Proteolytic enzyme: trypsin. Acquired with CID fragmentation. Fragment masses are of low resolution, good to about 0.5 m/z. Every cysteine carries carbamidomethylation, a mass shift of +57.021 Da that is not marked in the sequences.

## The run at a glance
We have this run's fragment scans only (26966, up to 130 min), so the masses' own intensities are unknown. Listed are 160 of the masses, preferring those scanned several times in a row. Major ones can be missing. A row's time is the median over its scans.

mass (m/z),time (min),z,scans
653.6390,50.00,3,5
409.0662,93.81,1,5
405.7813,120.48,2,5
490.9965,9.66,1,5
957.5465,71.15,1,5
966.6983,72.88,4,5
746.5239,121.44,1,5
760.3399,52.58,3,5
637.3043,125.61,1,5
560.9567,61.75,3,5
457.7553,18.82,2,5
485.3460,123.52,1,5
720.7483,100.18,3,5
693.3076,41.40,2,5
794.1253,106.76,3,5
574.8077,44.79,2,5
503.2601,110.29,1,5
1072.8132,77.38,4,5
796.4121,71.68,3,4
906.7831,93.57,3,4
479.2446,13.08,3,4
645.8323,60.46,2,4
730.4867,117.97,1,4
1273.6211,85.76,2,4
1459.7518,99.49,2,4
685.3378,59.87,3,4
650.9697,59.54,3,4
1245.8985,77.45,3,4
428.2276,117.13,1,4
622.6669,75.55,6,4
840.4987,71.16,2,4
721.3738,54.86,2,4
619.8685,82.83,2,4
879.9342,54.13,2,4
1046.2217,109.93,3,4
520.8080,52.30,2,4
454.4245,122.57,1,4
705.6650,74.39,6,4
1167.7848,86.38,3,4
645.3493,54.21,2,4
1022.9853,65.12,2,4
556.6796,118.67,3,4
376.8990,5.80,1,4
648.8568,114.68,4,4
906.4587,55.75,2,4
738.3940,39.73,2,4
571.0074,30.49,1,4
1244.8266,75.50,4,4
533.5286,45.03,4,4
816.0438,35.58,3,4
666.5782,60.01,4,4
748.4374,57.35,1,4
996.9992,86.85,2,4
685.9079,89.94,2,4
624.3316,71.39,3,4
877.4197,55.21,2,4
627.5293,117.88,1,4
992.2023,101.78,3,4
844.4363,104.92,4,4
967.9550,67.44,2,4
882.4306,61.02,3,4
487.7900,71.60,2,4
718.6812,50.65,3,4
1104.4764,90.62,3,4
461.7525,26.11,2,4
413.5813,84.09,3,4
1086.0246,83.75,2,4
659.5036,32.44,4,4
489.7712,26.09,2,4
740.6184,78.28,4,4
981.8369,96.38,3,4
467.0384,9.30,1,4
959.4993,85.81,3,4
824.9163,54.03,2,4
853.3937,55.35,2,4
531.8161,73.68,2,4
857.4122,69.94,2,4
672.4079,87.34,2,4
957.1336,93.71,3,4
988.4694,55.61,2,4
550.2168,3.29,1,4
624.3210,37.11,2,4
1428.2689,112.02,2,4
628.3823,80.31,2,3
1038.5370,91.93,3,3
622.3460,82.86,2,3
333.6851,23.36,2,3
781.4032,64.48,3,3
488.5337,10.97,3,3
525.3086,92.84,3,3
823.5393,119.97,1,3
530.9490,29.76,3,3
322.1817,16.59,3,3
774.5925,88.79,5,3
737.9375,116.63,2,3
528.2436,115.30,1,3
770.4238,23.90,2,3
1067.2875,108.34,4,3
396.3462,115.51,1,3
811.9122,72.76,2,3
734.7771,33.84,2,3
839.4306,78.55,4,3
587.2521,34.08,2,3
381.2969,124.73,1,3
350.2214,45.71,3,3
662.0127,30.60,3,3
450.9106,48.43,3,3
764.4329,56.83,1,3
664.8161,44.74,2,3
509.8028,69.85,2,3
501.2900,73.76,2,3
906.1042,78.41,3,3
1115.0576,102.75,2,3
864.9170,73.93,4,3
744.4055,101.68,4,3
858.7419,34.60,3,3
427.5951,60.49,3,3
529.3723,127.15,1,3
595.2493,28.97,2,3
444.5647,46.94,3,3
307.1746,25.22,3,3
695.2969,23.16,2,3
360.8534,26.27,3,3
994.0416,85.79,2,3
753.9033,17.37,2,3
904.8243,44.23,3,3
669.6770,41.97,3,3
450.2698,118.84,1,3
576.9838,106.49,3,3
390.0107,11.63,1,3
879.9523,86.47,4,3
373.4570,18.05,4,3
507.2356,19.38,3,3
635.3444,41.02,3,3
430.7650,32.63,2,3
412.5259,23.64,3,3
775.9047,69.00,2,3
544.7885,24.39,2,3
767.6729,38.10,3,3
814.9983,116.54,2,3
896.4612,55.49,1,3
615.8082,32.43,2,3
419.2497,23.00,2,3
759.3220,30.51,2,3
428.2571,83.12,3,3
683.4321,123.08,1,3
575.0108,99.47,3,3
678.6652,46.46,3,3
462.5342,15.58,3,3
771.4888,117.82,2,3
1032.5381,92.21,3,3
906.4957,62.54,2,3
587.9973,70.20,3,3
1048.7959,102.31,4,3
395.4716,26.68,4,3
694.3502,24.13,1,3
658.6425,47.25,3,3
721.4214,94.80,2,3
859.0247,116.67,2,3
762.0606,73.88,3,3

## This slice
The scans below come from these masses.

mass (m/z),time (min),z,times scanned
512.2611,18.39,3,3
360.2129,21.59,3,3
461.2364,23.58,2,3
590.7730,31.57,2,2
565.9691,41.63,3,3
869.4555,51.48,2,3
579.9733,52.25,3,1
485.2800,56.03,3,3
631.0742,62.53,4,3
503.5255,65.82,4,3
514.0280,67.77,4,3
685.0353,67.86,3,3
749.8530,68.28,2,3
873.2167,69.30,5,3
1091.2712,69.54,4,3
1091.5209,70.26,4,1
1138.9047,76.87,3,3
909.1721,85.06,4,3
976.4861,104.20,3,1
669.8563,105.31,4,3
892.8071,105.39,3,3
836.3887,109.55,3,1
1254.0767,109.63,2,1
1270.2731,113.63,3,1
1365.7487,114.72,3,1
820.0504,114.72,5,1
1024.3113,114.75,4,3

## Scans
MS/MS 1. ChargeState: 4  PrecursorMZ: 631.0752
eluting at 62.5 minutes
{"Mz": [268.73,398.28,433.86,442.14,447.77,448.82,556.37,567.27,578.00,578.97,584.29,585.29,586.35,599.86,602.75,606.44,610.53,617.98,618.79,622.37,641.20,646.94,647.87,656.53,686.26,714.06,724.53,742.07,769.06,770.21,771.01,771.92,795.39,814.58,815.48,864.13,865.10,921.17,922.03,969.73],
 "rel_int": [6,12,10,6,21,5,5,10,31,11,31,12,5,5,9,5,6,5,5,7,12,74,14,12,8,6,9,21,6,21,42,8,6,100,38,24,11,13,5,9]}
Suggested sequence: KK(+42.01)PGMPNVSNDLSQKLYATMEK
P(correct): 0.50
Close rivals: K(+42.01)KPGMPNVSNDLSQKLYATMEK - 0.45
Positional isomers that this scan does not fully resolve.
Assigned peaks (best match): 398.28 b7++ or b11-H2O+++, 447.77 b8++, 584.29 b5+, 585.29 b5+ iso1, 599.86 y10++, 656.53 y11++, 714.06 y12++, 742.07 y6+, 770.21 b14++, 771.01 y13++, 795.39 b7+, 814.58 y14++, 864.13 y15++, 921.17 y16++, 969.73 y17++

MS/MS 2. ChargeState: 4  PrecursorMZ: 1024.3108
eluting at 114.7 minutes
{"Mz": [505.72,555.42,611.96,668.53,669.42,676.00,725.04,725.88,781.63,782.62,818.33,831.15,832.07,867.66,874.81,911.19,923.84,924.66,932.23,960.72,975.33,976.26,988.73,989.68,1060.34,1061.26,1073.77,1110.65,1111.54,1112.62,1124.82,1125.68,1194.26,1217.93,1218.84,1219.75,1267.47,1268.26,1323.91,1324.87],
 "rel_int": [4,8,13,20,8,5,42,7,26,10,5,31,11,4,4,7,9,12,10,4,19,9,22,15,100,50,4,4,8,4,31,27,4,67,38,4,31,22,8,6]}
Suggested sequence: AGHTCEAAVIVILILVWEGIPLSLADKLYSELTETLR
P(correct): 0.90
Assigned peaks: 505.72 b10++, 555.42 b11++, 611.96 b12++, 668.53 b13++, 725.04 b14++, 781.63 b15++, 831.15 b16++, 923.84 b17++, 975.33 y17++, 988.73 b18++, 1060.34 y19++, 1073.77 b20++, 1111.54 y9+, 1112.62 y9+ iso1, 1124.82 y20++, 1217.93 y21++, 1267.47 y22++, 1323.91 y23++

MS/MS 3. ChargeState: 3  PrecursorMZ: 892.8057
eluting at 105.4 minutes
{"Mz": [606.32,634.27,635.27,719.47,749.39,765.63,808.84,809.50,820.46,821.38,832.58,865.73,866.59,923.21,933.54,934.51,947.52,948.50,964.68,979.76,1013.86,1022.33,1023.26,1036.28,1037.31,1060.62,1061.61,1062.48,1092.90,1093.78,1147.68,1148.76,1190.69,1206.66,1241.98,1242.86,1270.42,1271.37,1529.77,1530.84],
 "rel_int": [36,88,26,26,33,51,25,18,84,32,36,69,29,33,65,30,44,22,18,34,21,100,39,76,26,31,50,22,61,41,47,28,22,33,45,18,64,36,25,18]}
Suggested sequence: HGANLILLDISPEIEKLADELCGR
P(correct): 0.99
Assigned peaks: 606.32 b6+, 634.27 y5+, 635.27 y5+ iso1, 719.47 b7+, 749.39 y6+, 765.63 y13++, 808.84 y14++ or b15++, 820.46 y7+, 821.38 y7+ iso1, 832.58 b8+, 865.73 y15++, 923.21 y16++, 933.54 y8+, 934.51 y8+ iso1, 947.52 b9+, 948.50 b9+ iso1, 964.68 b18++, 979.76 y17++, 1022.33 b19++, 1036.28 y18++, 1060.62 b10+, 1061.61 y9+, 1062.48 y9+ iso1, 1092.90 y19++, 1147.68 b11+, 1148.76 b11+ iso1, 1190.69 y10+, 1241.98 y22++, 1270.42 y23++, 1529.77 y13+, 1530.84 y13+ iso1

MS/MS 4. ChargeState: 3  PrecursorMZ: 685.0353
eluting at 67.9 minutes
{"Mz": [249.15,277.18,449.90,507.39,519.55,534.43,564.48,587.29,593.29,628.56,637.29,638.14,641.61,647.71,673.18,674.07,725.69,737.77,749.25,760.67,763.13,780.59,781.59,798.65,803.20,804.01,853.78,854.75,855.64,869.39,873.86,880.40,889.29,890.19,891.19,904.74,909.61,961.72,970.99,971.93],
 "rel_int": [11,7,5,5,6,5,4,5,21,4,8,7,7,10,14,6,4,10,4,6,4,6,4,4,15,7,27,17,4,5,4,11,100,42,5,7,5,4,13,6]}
Suggested sequence: LYATMEK(+42.01)HKEVFFVIR
P(correct): 0.65
Close rivals: LYATMEKHK(+42.01)EVFFVIR - 0.35
Positional isomers that this scan does not fully resolve.
Assigned peaks (best match): 249.15 a2+, 277.18 b2+, 519.55 y8++, 534.43 y4+, 593.29 y14+++, 637.29 b10++, 647.71 y15+++, 673.18 y10++, 737.77 y11++, 760.67 b12++, 780.59 y6+, 803.20 y12++, 853.78 y13++, 880.40 y14-H2O++ or y14-NH3++, 889.29 y14++, 909.61 y7+, 970.99 y15++

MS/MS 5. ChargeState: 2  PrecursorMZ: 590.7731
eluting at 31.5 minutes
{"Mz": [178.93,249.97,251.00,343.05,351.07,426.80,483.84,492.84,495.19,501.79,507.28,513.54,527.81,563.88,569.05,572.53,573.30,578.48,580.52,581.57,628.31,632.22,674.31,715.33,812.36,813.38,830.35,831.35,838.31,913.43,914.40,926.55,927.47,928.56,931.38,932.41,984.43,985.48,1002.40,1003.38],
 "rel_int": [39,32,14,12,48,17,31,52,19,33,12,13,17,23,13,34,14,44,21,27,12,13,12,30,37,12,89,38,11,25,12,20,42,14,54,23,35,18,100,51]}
Suggested sequence: EGRPFSGVTAC
P(correct): 0.99
Assigned peaks: 178.93 y1+, 249.97 y2+, 343.05 b3+, 351.07 y3+, 501.79 b10++, 507.28 y5+, 581.57 precursor-H2O++, 674.31 b6+, 812.36 b8-H2O+, 813.38 b8-H2O+ iso1, 830.35 b8+, 831.35 b8+ iso1, 838.31 y8+, 913.43 b9-H2O+, 931.38 b9+, 932.41 b9+ iso1, 984.43 b10-H2O+, 985.48 b10-H2O+ iso1, 1002.40 b10+, 1003.38 b10+ iso1

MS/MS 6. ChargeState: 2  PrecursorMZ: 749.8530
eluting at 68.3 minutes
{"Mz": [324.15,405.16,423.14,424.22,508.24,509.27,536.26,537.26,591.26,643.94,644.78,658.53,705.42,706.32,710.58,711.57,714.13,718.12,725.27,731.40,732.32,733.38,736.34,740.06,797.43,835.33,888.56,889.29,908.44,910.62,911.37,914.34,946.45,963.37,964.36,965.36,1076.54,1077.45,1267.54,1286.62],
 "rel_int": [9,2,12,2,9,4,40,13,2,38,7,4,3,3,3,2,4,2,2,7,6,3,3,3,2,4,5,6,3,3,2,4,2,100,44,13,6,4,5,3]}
Suggested sequence: not identified

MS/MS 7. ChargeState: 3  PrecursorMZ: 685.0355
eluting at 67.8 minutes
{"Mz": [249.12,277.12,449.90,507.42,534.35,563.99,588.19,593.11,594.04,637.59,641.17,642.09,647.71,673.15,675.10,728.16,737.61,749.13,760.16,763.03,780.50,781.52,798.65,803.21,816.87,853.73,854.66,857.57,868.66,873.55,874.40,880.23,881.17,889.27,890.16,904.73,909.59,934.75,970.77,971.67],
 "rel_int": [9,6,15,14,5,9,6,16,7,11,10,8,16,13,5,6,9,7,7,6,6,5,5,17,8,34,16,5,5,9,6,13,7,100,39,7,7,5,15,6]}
Suggested sequence: LYATMEK(+42.01)HKEVFFVIR
P(correct): 0.75
Close rivals: LYATMEKHK(+42.01)EVFFVIR - 0.25
Positional isomers that this scan does not fully resolve.
Assigned peaks (best match): 249.12 a2+, 277.12 b2+, 507.42 b12+++, 534.35 y4+, 588.19 y9++, 593.11 y14+++, 637.59 b10++, 647.71 y15+++, 673.15 y10++, 737.61 y11++, 780.50 y6+, 803.21 y12++, 853.73 y13++, 880.23 y14-H2O++, 889.27 y14++, 909.59 y7+, 970.77 y15++

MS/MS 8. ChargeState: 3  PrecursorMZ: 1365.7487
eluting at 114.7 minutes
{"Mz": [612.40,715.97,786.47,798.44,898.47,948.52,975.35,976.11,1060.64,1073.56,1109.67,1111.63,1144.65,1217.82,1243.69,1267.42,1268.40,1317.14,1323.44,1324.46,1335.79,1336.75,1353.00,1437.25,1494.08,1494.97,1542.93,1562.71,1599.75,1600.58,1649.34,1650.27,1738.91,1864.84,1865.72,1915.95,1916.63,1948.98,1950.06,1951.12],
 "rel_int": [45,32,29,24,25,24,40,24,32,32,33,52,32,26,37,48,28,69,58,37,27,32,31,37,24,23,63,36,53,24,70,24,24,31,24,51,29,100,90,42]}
Suggested sequence: AGHTCEAAVIVILILVWEGIPLSLADKLYSELTETLR as its M+1 isotope
P(correct): 0.90
Assigned peaks: 798.44 b8+, 948.52 y8+, 975.35 y17++, 1073.56 b20++, 1109.67 b11+, 1111.63 y9+, 1217.82 y21++, 1243.69 y33+++, 1267.42 y22++, 1335.79 b13+, 1353.00 y11+, 1437.25 y25++, 1542.93 y27++, 1599.75 y28++, 1649.34 y29++, 1738.91 y15+, 1864.84 y33++, 1948.98 y17+, 1950.06 y17+ iso1

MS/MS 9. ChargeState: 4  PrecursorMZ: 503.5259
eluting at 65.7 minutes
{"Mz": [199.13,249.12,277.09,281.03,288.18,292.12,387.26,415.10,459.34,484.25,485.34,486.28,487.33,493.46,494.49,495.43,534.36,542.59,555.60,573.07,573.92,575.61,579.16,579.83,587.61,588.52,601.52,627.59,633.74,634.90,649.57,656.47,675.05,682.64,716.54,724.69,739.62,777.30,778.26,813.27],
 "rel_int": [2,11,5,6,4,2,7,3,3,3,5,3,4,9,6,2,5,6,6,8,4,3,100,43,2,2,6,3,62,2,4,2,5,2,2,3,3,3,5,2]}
Suggested sequence: LYATMEKHKEVFFVIR
P(correct): 0.99
Assigned peaks: 249.12 a2+, 277.09 b2+, 288.18 y2+, 387.26 y3+, 493.46 b12+++, 534.36 y4+, 579.16 y14+++, 633.74 y15+++, 716.54 y11++

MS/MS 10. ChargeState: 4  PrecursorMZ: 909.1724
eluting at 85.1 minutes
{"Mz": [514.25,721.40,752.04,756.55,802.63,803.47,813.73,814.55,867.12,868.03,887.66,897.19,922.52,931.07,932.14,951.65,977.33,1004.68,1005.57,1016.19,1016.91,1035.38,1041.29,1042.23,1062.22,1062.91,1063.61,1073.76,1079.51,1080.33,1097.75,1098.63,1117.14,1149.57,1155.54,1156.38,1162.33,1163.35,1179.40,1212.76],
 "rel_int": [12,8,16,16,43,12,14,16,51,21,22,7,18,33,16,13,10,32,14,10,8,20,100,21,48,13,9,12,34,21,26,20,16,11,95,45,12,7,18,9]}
Suggested sequence: VADLDPSFHDLTEADFQETFNVGSFASGKETMK
P(correct): 0.90
Assigned peaks: 514.25 b5+, 752.04 y14++, 756.55 b14++, 802.63 y15++, 867.12 y16++, 887.66 b16++, 931.07 y17++, 951.65 b17++, 1004.68 y18++, 1016.19 b18++, 1041.29 y28+++, 1062.22 y19++, 1079.51 y29+++ or b10-H2O+, 1097.75 y20++, 1117.14 y30+++, 1155.54 y31+++, 1162.33 y21++, 1212.76 y22++

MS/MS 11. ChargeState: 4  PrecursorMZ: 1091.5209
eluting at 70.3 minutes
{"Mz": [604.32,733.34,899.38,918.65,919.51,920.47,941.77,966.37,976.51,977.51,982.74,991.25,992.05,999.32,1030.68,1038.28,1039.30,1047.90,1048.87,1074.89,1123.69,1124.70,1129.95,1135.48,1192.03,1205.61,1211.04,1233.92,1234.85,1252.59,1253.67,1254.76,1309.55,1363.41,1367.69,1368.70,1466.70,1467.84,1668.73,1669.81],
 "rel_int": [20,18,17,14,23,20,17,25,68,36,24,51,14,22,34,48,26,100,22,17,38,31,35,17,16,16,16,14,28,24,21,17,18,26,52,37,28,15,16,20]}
Suggested sequence: EDNREFGGKPEDEQLHVLPLYKVSDVDEFGSVEAQEEK as its M+1 isotope
P(correct): 0.85
Close rivals: other - 0.15
Assigned peaks: 604.32 y5+, 733.34 y6+, 919.51 y8+, 941.77 b16++, 966.37 b25+++, 976.51 y9+, 977.51 y9+ iso1, 991.25 b17++, 999.32 b26+++, 1047.90 b18++, 1123.69 y10+, 1124.70 y10+ iso1, 1129.95 b29+++, 1135.48 y20++, 1252.59 y11+, 1253.67 y11+ iso1, 1309.55 y23++, 1363.41 b36+++, 1367.69 y12+, 1368.70 y12+ iso1, 1466.70 y13+, 1467.84 y13+ iso1, 1668.73 y15+, 1669.81 y15+ iso1

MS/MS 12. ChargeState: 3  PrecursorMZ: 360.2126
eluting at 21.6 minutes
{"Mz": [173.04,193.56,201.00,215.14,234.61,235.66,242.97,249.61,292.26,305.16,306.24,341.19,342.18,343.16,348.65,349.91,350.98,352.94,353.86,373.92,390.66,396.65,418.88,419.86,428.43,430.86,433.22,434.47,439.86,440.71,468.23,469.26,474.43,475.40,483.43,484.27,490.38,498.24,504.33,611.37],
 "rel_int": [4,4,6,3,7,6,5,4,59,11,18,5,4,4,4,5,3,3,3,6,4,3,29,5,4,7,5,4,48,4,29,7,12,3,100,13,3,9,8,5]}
Suggested sequence: IERVIYTGK
P(correct): 0.99
Assigned peaks: 215.14 a2+, 234.61 y4++, 249.61 b4++, 305.16 y3+, 306.24 b5++, 418.88 y7++, 468.23 y4+, 469.26 y4+ iso1, 474.43 y8-H2O++, 483.43 y8++, 498.24 b4+, 611.37 b5+

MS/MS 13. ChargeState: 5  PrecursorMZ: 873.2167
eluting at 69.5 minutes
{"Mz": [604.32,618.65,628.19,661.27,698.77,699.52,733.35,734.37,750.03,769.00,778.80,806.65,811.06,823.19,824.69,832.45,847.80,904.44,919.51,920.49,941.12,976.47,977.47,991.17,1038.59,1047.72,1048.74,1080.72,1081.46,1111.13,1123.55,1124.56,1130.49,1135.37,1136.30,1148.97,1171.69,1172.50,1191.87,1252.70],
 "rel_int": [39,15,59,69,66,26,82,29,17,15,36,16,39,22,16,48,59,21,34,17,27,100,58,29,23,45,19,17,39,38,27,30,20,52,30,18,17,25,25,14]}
Suggested sequence: EDNREFGGKPEDEQLHVLPLYKVSDVDEFGSVEAQEEK
P(correct): 0.90
Assigned peaks: 604.32 y5+, 733.35 y6+, 734.37 y6+ iso1, 769.00 b20+++, 823.19 b21+++, 832.45 y7+, 919.51 y8+, 920.49 y8+ iso1, 976.47 y9+, 977.47 y9+ iso1, 1047.72 b18++, 1080.72 b28+++, 1123.55 y10+, 1130.49 b10+, 1135.37 y20++, 1172.50 y31+++, 1191.87 y21++, 1252.70 y11+

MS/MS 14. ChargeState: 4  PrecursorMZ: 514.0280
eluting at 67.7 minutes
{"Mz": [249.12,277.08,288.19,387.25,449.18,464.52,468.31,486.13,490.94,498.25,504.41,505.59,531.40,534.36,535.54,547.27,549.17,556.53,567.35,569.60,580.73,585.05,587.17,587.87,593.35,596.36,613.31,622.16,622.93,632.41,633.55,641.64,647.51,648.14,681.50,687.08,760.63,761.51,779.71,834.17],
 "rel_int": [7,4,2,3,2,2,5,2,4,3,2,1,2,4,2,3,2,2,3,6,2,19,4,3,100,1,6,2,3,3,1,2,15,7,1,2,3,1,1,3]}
Relative to scan 9, this peptide measures about 42.01 Da heavier. Shared peaks include that scan's b2+, y3+ and y4+. Shifted by that mass, divided by the ion's charge: that scan's y14+++ to 593.35, y15+++ to 647.51.
Suggested sequence: LYATMEK(+42.01)HKEVFFVIR
P(correct): 0.75
Close rivals: LYATMEKHK(+42.01)EVFFVIR - 0.20
Positional isomers that this scan does not fully resolve.
Assigned peaks (best match): 249.12 a2+, 277.08 b2+, 387.25 y3+, 534.36 y4+, 587.87 y9++, 593.35 y14+++, 647.51 y15+++, 760.63 b12++, 834.17 b13++

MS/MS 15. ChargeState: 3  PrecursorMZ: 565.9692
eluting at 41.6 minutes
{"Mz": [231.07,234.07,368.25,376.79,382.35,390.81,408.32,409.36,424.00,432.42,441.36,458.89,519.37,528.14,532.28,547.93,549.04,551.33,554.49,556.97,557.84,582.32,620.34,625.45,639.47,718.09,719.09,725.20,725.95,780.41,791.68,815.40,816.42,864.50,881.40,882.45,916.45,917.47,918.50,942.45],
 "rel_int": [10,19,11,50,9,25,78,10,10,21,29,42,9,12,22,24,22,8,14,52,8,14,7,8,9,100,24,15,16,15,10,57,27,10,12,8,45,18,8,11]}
Suggested sequence: NFGKHPVTPWGVQTK
P(correct): 0.99
Assigned peaks: 231.07 y2-NH3+, 234.07 a2+, 390.81 b7++, 408.32 y7++, 432.42 b8-H2O++, 441.36 b8++, 458.89 y8++, 528.14 y14+++, 532.28 y5+, 547.93 y10-H2O++, 556.97 y10++, 625.45 y11++, 718.09 y13++, 725.20 b13++, 780.41 b7+, 791.68 y14++, 815.40 y7+, 816.42 y7+ iso1, 881.40 b8+, 882.45 b8+ iso1, 916.45 y8+, 917.47 y8+ iso1

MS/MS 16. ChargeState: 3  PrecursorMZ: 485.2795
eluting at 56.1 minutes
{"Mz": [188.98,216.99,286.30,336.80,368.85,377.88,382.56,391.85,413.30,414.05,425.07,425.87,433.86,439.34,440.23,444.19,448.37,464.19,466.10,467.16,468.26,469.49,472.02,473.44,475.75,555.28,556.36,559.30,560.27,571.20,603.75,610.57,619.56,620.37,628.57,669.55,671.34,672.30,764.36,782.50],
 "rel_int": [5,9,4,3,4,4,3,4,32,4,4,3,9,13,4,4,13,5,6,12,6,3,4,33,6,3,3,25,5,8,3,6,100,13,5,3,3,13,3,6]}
Suggested sequence: DTPIKNLLDTPVK
P(correct): 0.99
Assigned peaks: 188.98 a2+, 216.99 b2+, 336.80 y6++, 391.85 b7++, 413.30 y11+++, 439.34 b8-H2O++, 444.19 y4+, 448.37 b8++, 555.28 b5+, 556.36 b10++, 559.30 y5+, 560.27 y5+ iso1, 571.20 y10++, 619.56 y11++, 672.30 y6+, 764.36 b7-H2O+, 782.50 b7+

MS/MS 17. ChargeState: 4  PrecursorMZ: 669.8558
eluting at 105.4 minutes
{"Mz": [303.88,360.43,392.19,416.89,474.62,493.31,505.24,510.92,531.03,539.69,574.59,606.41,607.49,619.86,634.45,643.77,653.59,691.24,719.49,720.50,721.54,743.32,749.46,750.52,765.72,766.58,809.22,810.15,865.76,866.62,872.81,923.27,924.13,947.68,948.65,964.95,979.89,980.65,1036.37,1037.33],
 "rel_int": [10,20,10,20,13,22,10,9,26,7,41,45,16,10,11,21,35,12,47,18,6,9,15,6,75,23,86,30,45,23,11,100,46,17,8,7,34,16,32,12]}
Same neutral mass as scan 3, in a different charge state and at about the same time. The peaks in common include that scan's b18++, y5+, y6+, y13++, y15++, y16++, y17++ and y18++.
Suggested sequence: HGANLILLDISPEIEKLADELCGR
P(correct): 0.99
Assigned peaks: 303.88 b6++, 360.43 b7++, 392.19 y3+, 416.89 b8++, 474.62 b9++, 493.31 b5+, 505.24 y4+, 510.92 y13+++, 531.03 b10++, 539.69 y14+++, 574.59 b11++, 606.41 b6+, 607.49 b6+ iso1, 619.86 b17+++, 634.45 y5+, 643.77 b18+++, 653.59 y17+++, 691.24 y18+++, 719.49 b7+, 720.50 b7+ iso1, 749.46 y6+, 750.52 y6+ iso1, 765.72 y13++, 809.22 y14++, 865.76 y15++, 872.81 b16++, 923.27 y16++, 947.68 b9+, 948.65 b9+ iso1, 964.95 b18++, 979.89 y17++, 1036.37 y18++

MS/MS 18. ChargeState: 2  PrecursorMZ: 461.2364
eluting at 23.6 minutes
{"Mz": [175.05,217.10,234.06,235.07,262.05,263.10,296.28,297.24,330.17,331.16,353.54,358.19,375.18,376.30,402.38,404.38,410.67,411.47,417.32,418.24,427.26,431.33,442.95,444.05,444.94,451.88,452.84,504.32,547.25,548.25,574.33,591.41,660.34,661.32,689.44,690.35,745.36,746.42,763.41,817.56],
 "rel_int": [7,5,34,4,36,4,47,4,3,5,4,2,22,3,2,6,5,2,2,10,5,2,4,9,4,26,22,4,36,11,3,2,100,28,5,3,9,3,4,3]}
Suggested sequence: NFIESPSK
P(correct): 0.99
Assigned peaks: 217.10 y2-NH3+, 234.06 a2+ or y2+, 262.05 b2+, 331.16 y3+, 358.19 b3-NH3+, 375.18 b3+, 376.30 b3+ iso1, 404.38 y7++, 418.24 y4+, 504.32 b4+, 547.25 y5+, 548.25 y5+ iso1, 574.33 b5-NH3+, 660.34 y6+, 661.32 y6+ iso1

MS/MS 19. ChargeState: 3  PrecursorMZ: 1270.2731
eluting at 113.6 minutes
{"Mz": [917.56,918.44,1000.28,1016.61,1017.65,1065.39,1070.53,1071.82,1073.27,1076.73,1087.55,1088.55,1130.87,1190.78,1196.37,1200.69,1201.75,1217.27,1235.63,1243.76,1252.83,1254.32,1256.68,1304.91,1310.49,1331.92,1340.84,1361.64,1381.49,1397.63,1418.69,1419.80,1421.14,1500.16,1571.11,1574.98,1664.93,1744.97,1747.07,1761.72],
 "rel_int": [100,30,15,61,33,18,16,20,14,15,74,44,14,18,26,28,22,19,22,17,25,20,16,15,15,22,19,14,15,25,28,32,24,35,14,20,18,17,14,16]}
Suggested sequence: MLVSSDKLSNDPMNVIDWVN(+0.98)MFALAVNEENAAGGR
P(correct): 0.45
Close rivals: MLVSSDKLSNDPMNVIDWVNMFALAVNEENAAGGR as its M+1 isotope - 0.15; MLVSSDKLSNDPMN(+0.98)VIDWVNMFALAVNEENAAGGR - 0.10; MLVSSDKLSN(+0.98)DPMNVIDWVNMFALAVNEENAAGGR - 0.05; other - 0.25
Assigned peaks (best match): 917.56 y9+, 918.44 y9+ iso1, 1016.61 y10+, 1017.65 y10+ iso1, 1070.53 y11-NH3+, 1073.27 b19++, 1087.55 y11+, 1088.55 y11+ iso1, 1130.87 b20++, 1190.78 b11+, 1196.37 y22++ or b21++, 1200.69 y12+, 1201.75 y12+ iso1, 1252.83 y23-H2O++, 1310.49 y24++, 1361.64 b24++, 1397.63 b25++, 1418.69 b13+ or y14+, 1664.93 y16+, 1744.97 b16+

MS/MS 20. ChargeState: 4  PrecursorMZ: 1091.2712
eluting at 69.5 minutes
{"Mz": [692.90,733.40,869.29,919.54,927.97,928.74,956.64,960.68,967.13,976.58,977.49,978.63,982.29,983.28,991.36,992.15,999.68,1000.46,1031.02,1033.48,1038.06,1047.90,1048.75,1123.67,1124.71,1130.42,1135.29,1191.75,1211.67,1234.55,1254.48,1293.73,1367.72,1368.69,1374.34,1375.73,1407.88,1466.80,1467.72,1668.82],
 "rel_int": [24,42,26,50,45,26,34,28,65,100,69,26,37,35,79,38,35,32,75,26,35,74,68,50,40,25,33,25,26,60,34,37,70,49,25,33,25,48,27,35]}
Same neutral mass as scan 13, in a different charge state and at about the same time. Recurring here: scan 13's b18++, y6+, y8+, y9+, y10+, y20++ and y21++.
Suggested sequence: EDNREFGGKPEDEQLHVLPLYKVSDVDEFGSVEAQEEK
P(correct): 0.90
Assigned peaks: 733.40 y6+, 919.54 y8+, 927.97 b24+++, 976.58 y9+, 977.49 y9+ iso1, 1033.48 b9+, 1047.90 b18++, 1123.67 y10+, 1124.71 y10+ iso1, 1135.29 y20++, 1191.75 y21++, 1234.55 b21++, 1367.72 y12+, 1368.69 y12+ iso1, 1466.80 y13+, 1467.72 y13+ iso1, 1668.82 y15+

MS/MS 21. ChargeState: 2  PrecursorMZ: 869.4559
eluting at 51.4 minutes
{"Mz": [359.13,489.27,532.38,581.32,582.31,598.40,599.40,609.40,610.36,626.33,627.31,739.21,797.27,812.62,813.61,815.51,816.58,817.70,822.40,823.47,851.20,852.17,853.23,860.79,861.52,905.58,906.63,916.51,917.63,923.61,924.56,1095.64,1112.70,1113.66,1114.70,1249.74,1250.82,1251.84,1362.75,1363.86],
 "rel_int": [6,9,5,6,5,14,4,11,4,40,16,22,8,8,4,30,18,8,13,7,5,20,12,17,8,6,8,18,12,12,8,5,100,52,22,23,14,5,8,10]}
Compared with scan 15, the neutral mass is about 42.01 Da heavier. Shared peaks include that scan's y5+, y7+ and y8+. Shifted by that mass, divided by the ion's charge: that scan's b7+ to 822.40, b8+ to 923.61, y13++ to 739.21, y14++ to 812.62.
Suggested sequence: NFGK(+42.01)HPVTPWGVQTK
P(correct): 0.99
Assigned peaks: 359.13 y3-NH3+, 489.27 b4+, 532.38 y5+, 598.40 a5+, 609.40 b5-NH3+, 610.36 b5-NH3+ iso1, 626.33 b5+, 627.31 b5+ iso1, 739.21 y13++, 812.62 y14++, 815.51 y7+, 816.58 y7+ iso1, 822.40 b7+, 823.47 b7+ iso1, 860.79 precursor-H2O++, 905.58 b8-H2O+, 906.63 b8-NH3+, 916.51 y8+, 917.63 y8+ iso1, 923.61 b8+, 924.56 b8+ iso1, 1095.64 y10-NH3+, 1112.70 y10+, 1113.66 y10+ iso1, 1249.74 y11+, 1250.82 y11+ iso1, 1362.75 b12+

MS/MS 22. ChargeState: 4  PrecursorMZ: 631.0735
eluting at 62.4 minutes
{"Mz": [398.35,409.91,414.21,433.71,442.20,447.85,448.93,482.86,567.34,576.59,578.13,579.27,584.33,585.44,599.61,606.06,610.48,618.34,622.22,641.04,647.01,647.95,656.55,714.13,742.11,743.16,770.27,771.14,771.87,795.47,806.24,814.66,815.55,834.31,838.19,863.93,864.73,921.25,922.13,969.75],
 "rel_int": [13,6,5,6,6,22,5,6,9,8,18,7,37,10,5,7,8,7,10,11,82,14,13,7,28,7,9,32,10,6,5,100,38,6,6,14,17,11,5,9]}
Suggested sequence: K(+42.01)KPGMPNVSNDLSQKLYATMEK
P(correct): 0.50
Close rivals: KK(+42.01)PGMPNVSNDLSQKLYATMEK - 0.45
Positional isomers that this scan does not fully resolve.
Assigned peaks (best match): 398.35 b7++, 447.85 b8++, 567.34 b5-NH3+, 584.33 b5+, 585.44 b5+ iso1, 606.06 b11++, 647.01 y17+++, 656.55 y11++, 714.13 y12++, 742.11 y6+ or y20+++, 770.27 b14++, 771.14 y13++, 795.47 b7+, 814.66 y14++, 863.93 y15++, 921.25 y16++, 969.75 y17++

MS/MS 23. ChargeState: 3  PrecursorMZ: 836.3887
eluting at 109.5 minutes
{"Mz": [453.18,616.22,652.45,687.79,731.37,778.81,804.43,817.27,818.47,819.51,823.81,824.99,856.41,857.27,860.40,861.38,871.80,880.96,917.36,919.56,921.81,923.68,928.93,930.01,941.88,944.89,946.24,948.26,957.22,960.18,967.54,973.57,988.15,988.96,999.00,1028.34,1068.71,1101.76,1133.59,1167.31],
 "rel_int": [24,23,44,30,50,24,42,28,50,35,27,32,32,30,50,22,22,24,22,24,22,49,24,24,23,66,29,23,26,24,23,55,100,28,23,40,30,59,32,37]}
Suggested sequence: YQGVVGLEGDTLAACLEDYFMR
P(correct): 0.90
Assigned peaks: 453.18 y3+, 616.22 y4+, 652.45 b13++, 687.79 b14++, 731.37 y5+, 860.40 y6+, 861.38 y6+ iso1, 973.57 y7+, 1028.34 b19++, 1101.76 b20++, 1133.59 y8+, 1167.31 b21++

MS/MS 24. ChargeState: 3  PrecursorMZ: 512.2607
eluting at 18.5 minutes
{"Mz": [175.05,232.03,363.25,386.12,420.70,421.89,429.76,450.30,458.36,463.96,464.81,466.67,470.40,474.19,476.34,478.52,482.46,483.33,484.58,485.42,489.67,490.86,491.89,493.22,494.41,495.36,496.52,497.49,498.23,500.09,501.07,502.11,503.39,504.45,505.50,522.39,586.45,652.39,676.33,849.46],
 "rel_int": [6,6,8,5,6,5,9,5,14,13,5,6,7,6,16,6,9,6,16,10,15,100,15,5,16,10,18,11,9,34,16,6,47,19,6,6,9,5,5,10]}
Suggested sequence: no reliable match

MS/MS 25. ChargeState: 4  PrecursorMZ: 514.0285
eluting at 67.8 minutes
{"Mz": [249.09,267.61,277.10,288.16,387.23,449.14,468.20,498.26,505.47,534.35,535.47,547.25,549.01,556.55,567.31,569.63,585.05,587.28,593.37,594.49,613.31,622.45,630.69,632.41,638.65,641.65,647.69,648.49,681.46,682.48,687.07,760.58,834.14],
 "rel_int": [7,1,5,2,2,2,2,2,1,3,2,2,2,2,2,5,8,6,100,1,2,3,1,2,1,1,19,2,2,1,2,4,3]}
Relative to scan 9, this peptide measures about 42.01 Da heavier. The peaks in common include scan 9's b2+, y3+ and y4+. Moved by the same mass, divided by the ion's charge: scan 9's y14+++ to 593.37, y15+++ to 647.69.
Suggested sequence: LYATMEK(+42.01)HKEVFFVIR
P(correct): 0.50
Close rivals: LYATMEKHK(+42.01)EVFFVIR - 0.45
Positional isomers that this scan does not fully resolve.
Assigned peaks (best match): 249.09 a2+, 277.10 b2+, 387.23 y3+, 534.35 y4+, 535.47 y4+ iso1, 593.37 y14+++, 647.69 y15+++, 760.58 b12++, 834.14 b13++

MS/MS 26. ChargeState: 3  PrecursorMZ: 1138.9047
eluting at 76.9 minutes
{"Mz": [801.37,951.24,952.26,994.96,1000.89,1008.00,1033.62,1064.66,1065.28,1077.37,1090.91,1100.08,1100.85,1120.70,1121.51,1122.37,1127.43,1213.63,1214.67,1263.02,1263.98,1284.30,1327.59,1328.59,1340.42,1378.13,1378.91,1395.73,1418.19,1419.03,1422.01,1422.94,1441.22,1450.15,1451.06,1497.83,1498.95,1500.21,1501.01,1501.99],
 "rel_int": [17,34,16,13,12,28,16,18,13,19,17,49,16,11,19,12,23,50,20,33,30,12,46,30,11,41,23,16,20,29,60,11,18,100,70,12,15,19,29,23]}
Suggested sequence: DANDTGSTEVQVALLTAQINHLQGHFAEHK(+42.01)K
P(correct): 0.80
Close rivals: DANDTGSTEVQVALLTAQINHLQGHFAEHKK(+42.01) - 0.10
Positional isomers that this scan does not fully resolve.
Assigned peaks (best match): 801.37 y6+, 951.24 y16++, 1000.89 y27+++, 1008.00 y17++, 1100.08 y19++, 1213.63 y21++, 1263.02 y22++, 1327.59 y23++, 1378.13 y24++, 1450.15 y26++, 1500.21 y27++

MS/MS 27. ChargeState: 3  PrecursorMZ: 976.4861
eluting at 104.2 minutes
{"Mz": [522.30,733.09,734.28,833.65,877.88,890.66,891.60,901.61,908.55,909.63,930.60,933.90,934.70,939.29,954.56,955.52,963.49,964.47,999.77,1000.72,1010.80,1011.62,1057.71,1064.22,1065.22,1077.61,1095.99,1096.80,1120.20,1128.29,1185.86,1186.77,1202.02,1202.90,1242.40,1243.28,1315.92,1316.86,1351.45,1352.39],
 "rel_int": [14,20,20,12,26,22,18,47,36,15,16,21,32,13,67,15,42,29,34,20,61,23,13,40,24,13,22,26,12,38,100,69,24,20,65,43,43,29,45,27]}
Suggested sequence: LLAFLDQEMSDSLSYHFWNSGVVIR
P(correct): 0.99
Assigned peaks: 733.09 y12++, 890.66 y15++, 930.60 y8+ or b8+, 933.90 y16++, 999.77 y17++ or b17++, 1064.22 y18++, 1077.61 y9+, 1128.29 y19++, 1185.86 y20++, 1242.40 y21++, 1315.92 y22++, 1351.45 y23++

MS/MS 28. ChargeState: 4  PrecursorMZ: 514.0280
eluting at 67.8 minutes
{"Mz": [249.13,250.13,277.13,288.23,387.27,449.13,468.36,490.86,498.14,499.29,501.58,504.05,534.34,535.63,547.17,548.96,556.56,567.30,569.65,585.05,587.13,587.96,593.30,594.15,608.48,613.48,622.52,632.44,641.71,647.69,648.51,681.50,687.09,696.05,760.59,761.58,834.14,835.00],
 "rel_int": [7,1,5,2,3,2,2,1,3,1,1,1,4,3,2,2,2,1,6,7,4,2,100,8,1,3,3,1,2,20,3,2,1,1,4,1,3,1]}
Compared with scan 9, the neutral mass is about 42.01 Da heavier. Shared peaks include scan 9's b2+, y3+ and y4+. Moved by the same mass, divided by the ion's charge: that scan's y14+++ to 593.30, y15+++ to 647.69.
Suggested sequence: LYATMEK(+42.01)HKEVFFVIR
P(correct): 0.55
Close rivals: LYATMEKHK(+42.01)EVFFVIR - 0.40
Positional isomers that this scan does not fully resolve.
Assigned peaks (best match): 249.13 a2+, 277.13 b2+, 387.27 y3+, 534.34 y4+, 535.63 y12+++, 593.30 y14+++, 647.69 y15+++, 760.59 b12++, 834.14 b13++

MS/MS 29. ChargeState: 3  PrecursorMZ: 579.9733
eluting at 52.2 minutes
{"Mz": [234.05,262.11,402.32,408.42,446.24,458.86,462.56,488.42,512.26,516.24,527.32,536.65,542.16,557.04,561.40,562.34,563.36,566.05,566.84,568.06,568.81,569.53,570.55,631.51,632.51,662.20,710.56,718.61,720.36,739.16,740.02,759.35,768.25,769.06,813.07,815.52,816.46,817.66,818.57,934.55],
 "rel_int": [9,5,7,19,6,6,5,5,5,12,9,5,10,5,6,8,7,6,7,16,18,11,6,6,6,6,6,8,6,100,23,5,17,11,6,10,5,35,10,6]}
Against scan 15, the neutral mass is about 42.01 Da heavier. Shared peaks include scan 15's y7+, y7++, y8++ and y10++. Shifted by that mass, divided by the ion's charge: scan 15's b8++ to 462.56, y13++ to 739.16, y14+++ to 542.16.
Suggested sequence: NFGK(+42.01)HPVTPWGVQTK
P(correct): 0.99
Assigned peaks: 234.05 a2+, 262.11 b2+, 408.42 y7++, 458.86 y8++, 462.56 b8++, 542.16 y14+++, 557.04 y10++, 710.56 y12++, 718.61 y6+, 739.16 y13++, 815.52 y7+, 816.46 y7+ iso1

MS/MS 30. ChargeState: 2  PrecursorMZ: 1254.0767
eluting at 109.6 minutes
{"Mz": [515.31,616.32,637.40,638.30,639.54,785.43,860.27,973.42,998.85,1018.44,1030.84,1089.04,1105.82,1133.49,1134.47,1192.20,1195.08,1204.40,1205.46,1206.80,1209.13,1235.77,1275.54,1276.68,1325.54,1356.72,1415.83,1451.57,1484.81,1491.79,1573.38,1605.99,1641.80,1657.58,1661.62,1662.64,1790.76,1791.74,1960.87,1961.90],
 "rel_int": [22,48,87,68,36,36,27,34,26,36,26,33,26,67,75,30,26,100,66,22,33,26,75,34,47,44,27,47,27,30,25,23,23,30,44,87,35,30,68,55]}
The same neutral mass as scan 23, in a different charge state and at about the same time. Recurring here: scan 23's y4+, y6+, y7+ and y8+.
Suggested sequence: YQGVVGLEGDTLAACLEDYFMR
P(correct): 0.99
Assigned peaks: 616.32 y4+, 860.27 y6+, 973.42 y7+, 1018.44 b10+, 1030.84 y18++, 1133.49 y8+, 1204.40 y9+, 1205.46 y9+ iso1, 1275.54 y10+, 1276.68 y10+ iso1, 1661.62 y14+, 1790.76 y15+, 1791.74 y15+ iso1, 1960.87 y17+, 1961.90 y17+ iso1

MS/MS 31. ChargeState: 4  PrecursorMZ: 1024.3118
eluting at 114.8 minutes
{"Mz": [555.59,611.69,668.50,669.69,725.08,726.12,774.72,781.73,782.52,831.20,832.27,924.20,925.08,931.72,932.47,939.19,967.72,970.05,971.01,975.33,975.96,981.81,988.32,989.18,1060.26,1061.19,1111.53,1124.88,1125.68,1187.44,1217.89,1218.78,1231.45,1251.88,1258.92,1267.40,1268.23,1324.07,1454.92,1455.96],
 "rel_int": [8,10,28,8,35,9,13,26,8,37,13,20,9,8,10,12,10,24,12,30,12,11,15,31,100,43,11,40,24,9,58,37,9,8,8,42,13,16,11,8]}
Same precursor as scan 2 and at about the same time. The peaks in common include that scan's b17++, y9+, y17++, y19++, y20++, y21++, y22++ and y23++.
Suggested sequence: AGHTCEAAVIVILILVWEGIPLSLADKLYSELTETLR
P(correct): 0.90
Assigned peaks: 555.59 b11++, 611.69 b12++, 668.50 b13++, 725.08 b14++, 781.73 b15++, 831.20 b16++, 924.20 b17++, 931.72 y8-NH3+, 975.33 y17++, 1060.26 y19++, 1111.53 y9+, 1124.88 y20++, 1217.89 y21++, 1267.40 y22++, 1324.07 y23++

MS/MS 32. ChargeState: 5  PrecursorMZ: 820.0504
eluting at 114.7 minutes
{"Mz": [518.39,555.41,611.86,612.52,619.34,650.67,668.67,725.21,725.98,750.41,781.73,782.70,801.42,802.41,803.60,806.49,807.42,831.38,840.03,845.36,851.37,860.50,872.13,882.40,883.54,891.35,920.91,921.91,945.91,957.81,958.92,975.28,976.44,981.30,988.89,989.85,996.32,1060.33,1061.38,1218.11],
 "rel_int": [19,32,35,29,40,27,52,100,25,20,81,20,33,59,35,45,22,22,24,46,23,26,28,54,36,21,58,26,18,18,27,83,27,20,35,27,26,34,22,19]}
Suggested sequence: AGHTCEAAVIVILILVWEGIPLSLADKLYSELTETLR as its M+2 isotope
P(correct): 0.90
Assigned peaks: 518.39 y4+, 555.41 b11++, 611.86 b12++, 619.34 y5+, 668.67 b13++, 725.21 b14++, 750.41 y20+++, 781.73 b15++, 845.36 y22+++, 920.91 y24+++, 957.81 b27+++, 975.28 y17++, 988.89 b18++, 1060.33 y19++, 1218.11 y21++

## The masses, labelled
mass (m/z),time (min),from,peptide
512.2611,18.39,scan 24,unknown
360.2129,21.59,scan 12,IERVIYTGK
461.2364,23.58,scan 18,NFIESPSK
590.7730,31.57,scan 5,EGRPFSGVTAC
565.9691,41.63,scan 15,NFGKHPVTPWGVQTK
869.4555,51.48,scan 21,NFGK(+42.01)HPVTPWGVQTK
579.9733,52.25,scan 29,NFGK(+42.01)HPVTPWGVQTK
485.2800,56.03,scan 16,DTPIKNLLDTPVK
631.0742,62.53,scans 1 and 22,KK(+42.01)PGMPNVSNDLSQKLYATMEK (site uncertain)
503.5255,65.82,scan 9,LYATMEKHKEVFFVIR
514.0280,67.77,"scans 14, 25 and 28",LYATMEK(+42.01)HKEVFFVIR (site uncertain)
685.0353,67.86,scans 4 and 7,LYATMEK(+42.01)HKEVFFVIR (site uncertain)
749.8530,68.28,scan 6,unknown
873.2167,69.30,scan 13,EDNREFGGKPEDEQLHVLPLYKVSDVDEFGSVEAQEEK
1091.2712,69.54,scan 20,EDNREFGGKPEDEQLHVLPLYKVSDVDEFGSVEAQEEK
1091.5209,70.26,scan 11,EDNREFGGKPEDEQLHVLPLYKVSDVDEFGSVEAQEEK as its M+1 isotope
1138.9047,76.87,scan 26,DANDTGSTEVQVALLTAQINHLQGHFAEHK(+42.01)K (site uncertain)
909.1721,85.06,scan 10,VADLDPSFHDLTEADFQETFNVGSFASGKETMK
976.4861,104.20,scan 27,LLAFLDQEMSDSLSYHFWNSGVVIR
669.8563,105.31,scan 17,HGANLILLDISPEIEKLADELCGR
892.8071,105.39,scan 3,HGANLILLDISPEIEKLADELCGR
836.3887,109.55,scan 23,YQGVVGLEGDTLAACLEDYFMR
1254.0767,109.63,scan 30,YQGVVGLEGDTLAACLEDYFMR
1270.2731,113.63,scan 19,MLVSSDKLSNDPMNVIDWVN(+0.98)MFALAVNEENAAGGR (only a guess)
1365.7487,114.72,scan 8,AGHTCEAAVIVILILVWEGIPLSLADKLYSELTETLR as its M+1 isotope
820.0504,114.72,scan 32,AGHTCEAAVIVILILVWEGIPLSLADKLYSELTETLR as its M+2 isotope
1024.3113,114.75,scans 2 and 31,AGHTCEAAVIVILILVWEGIPLSLADKLYSELTETLR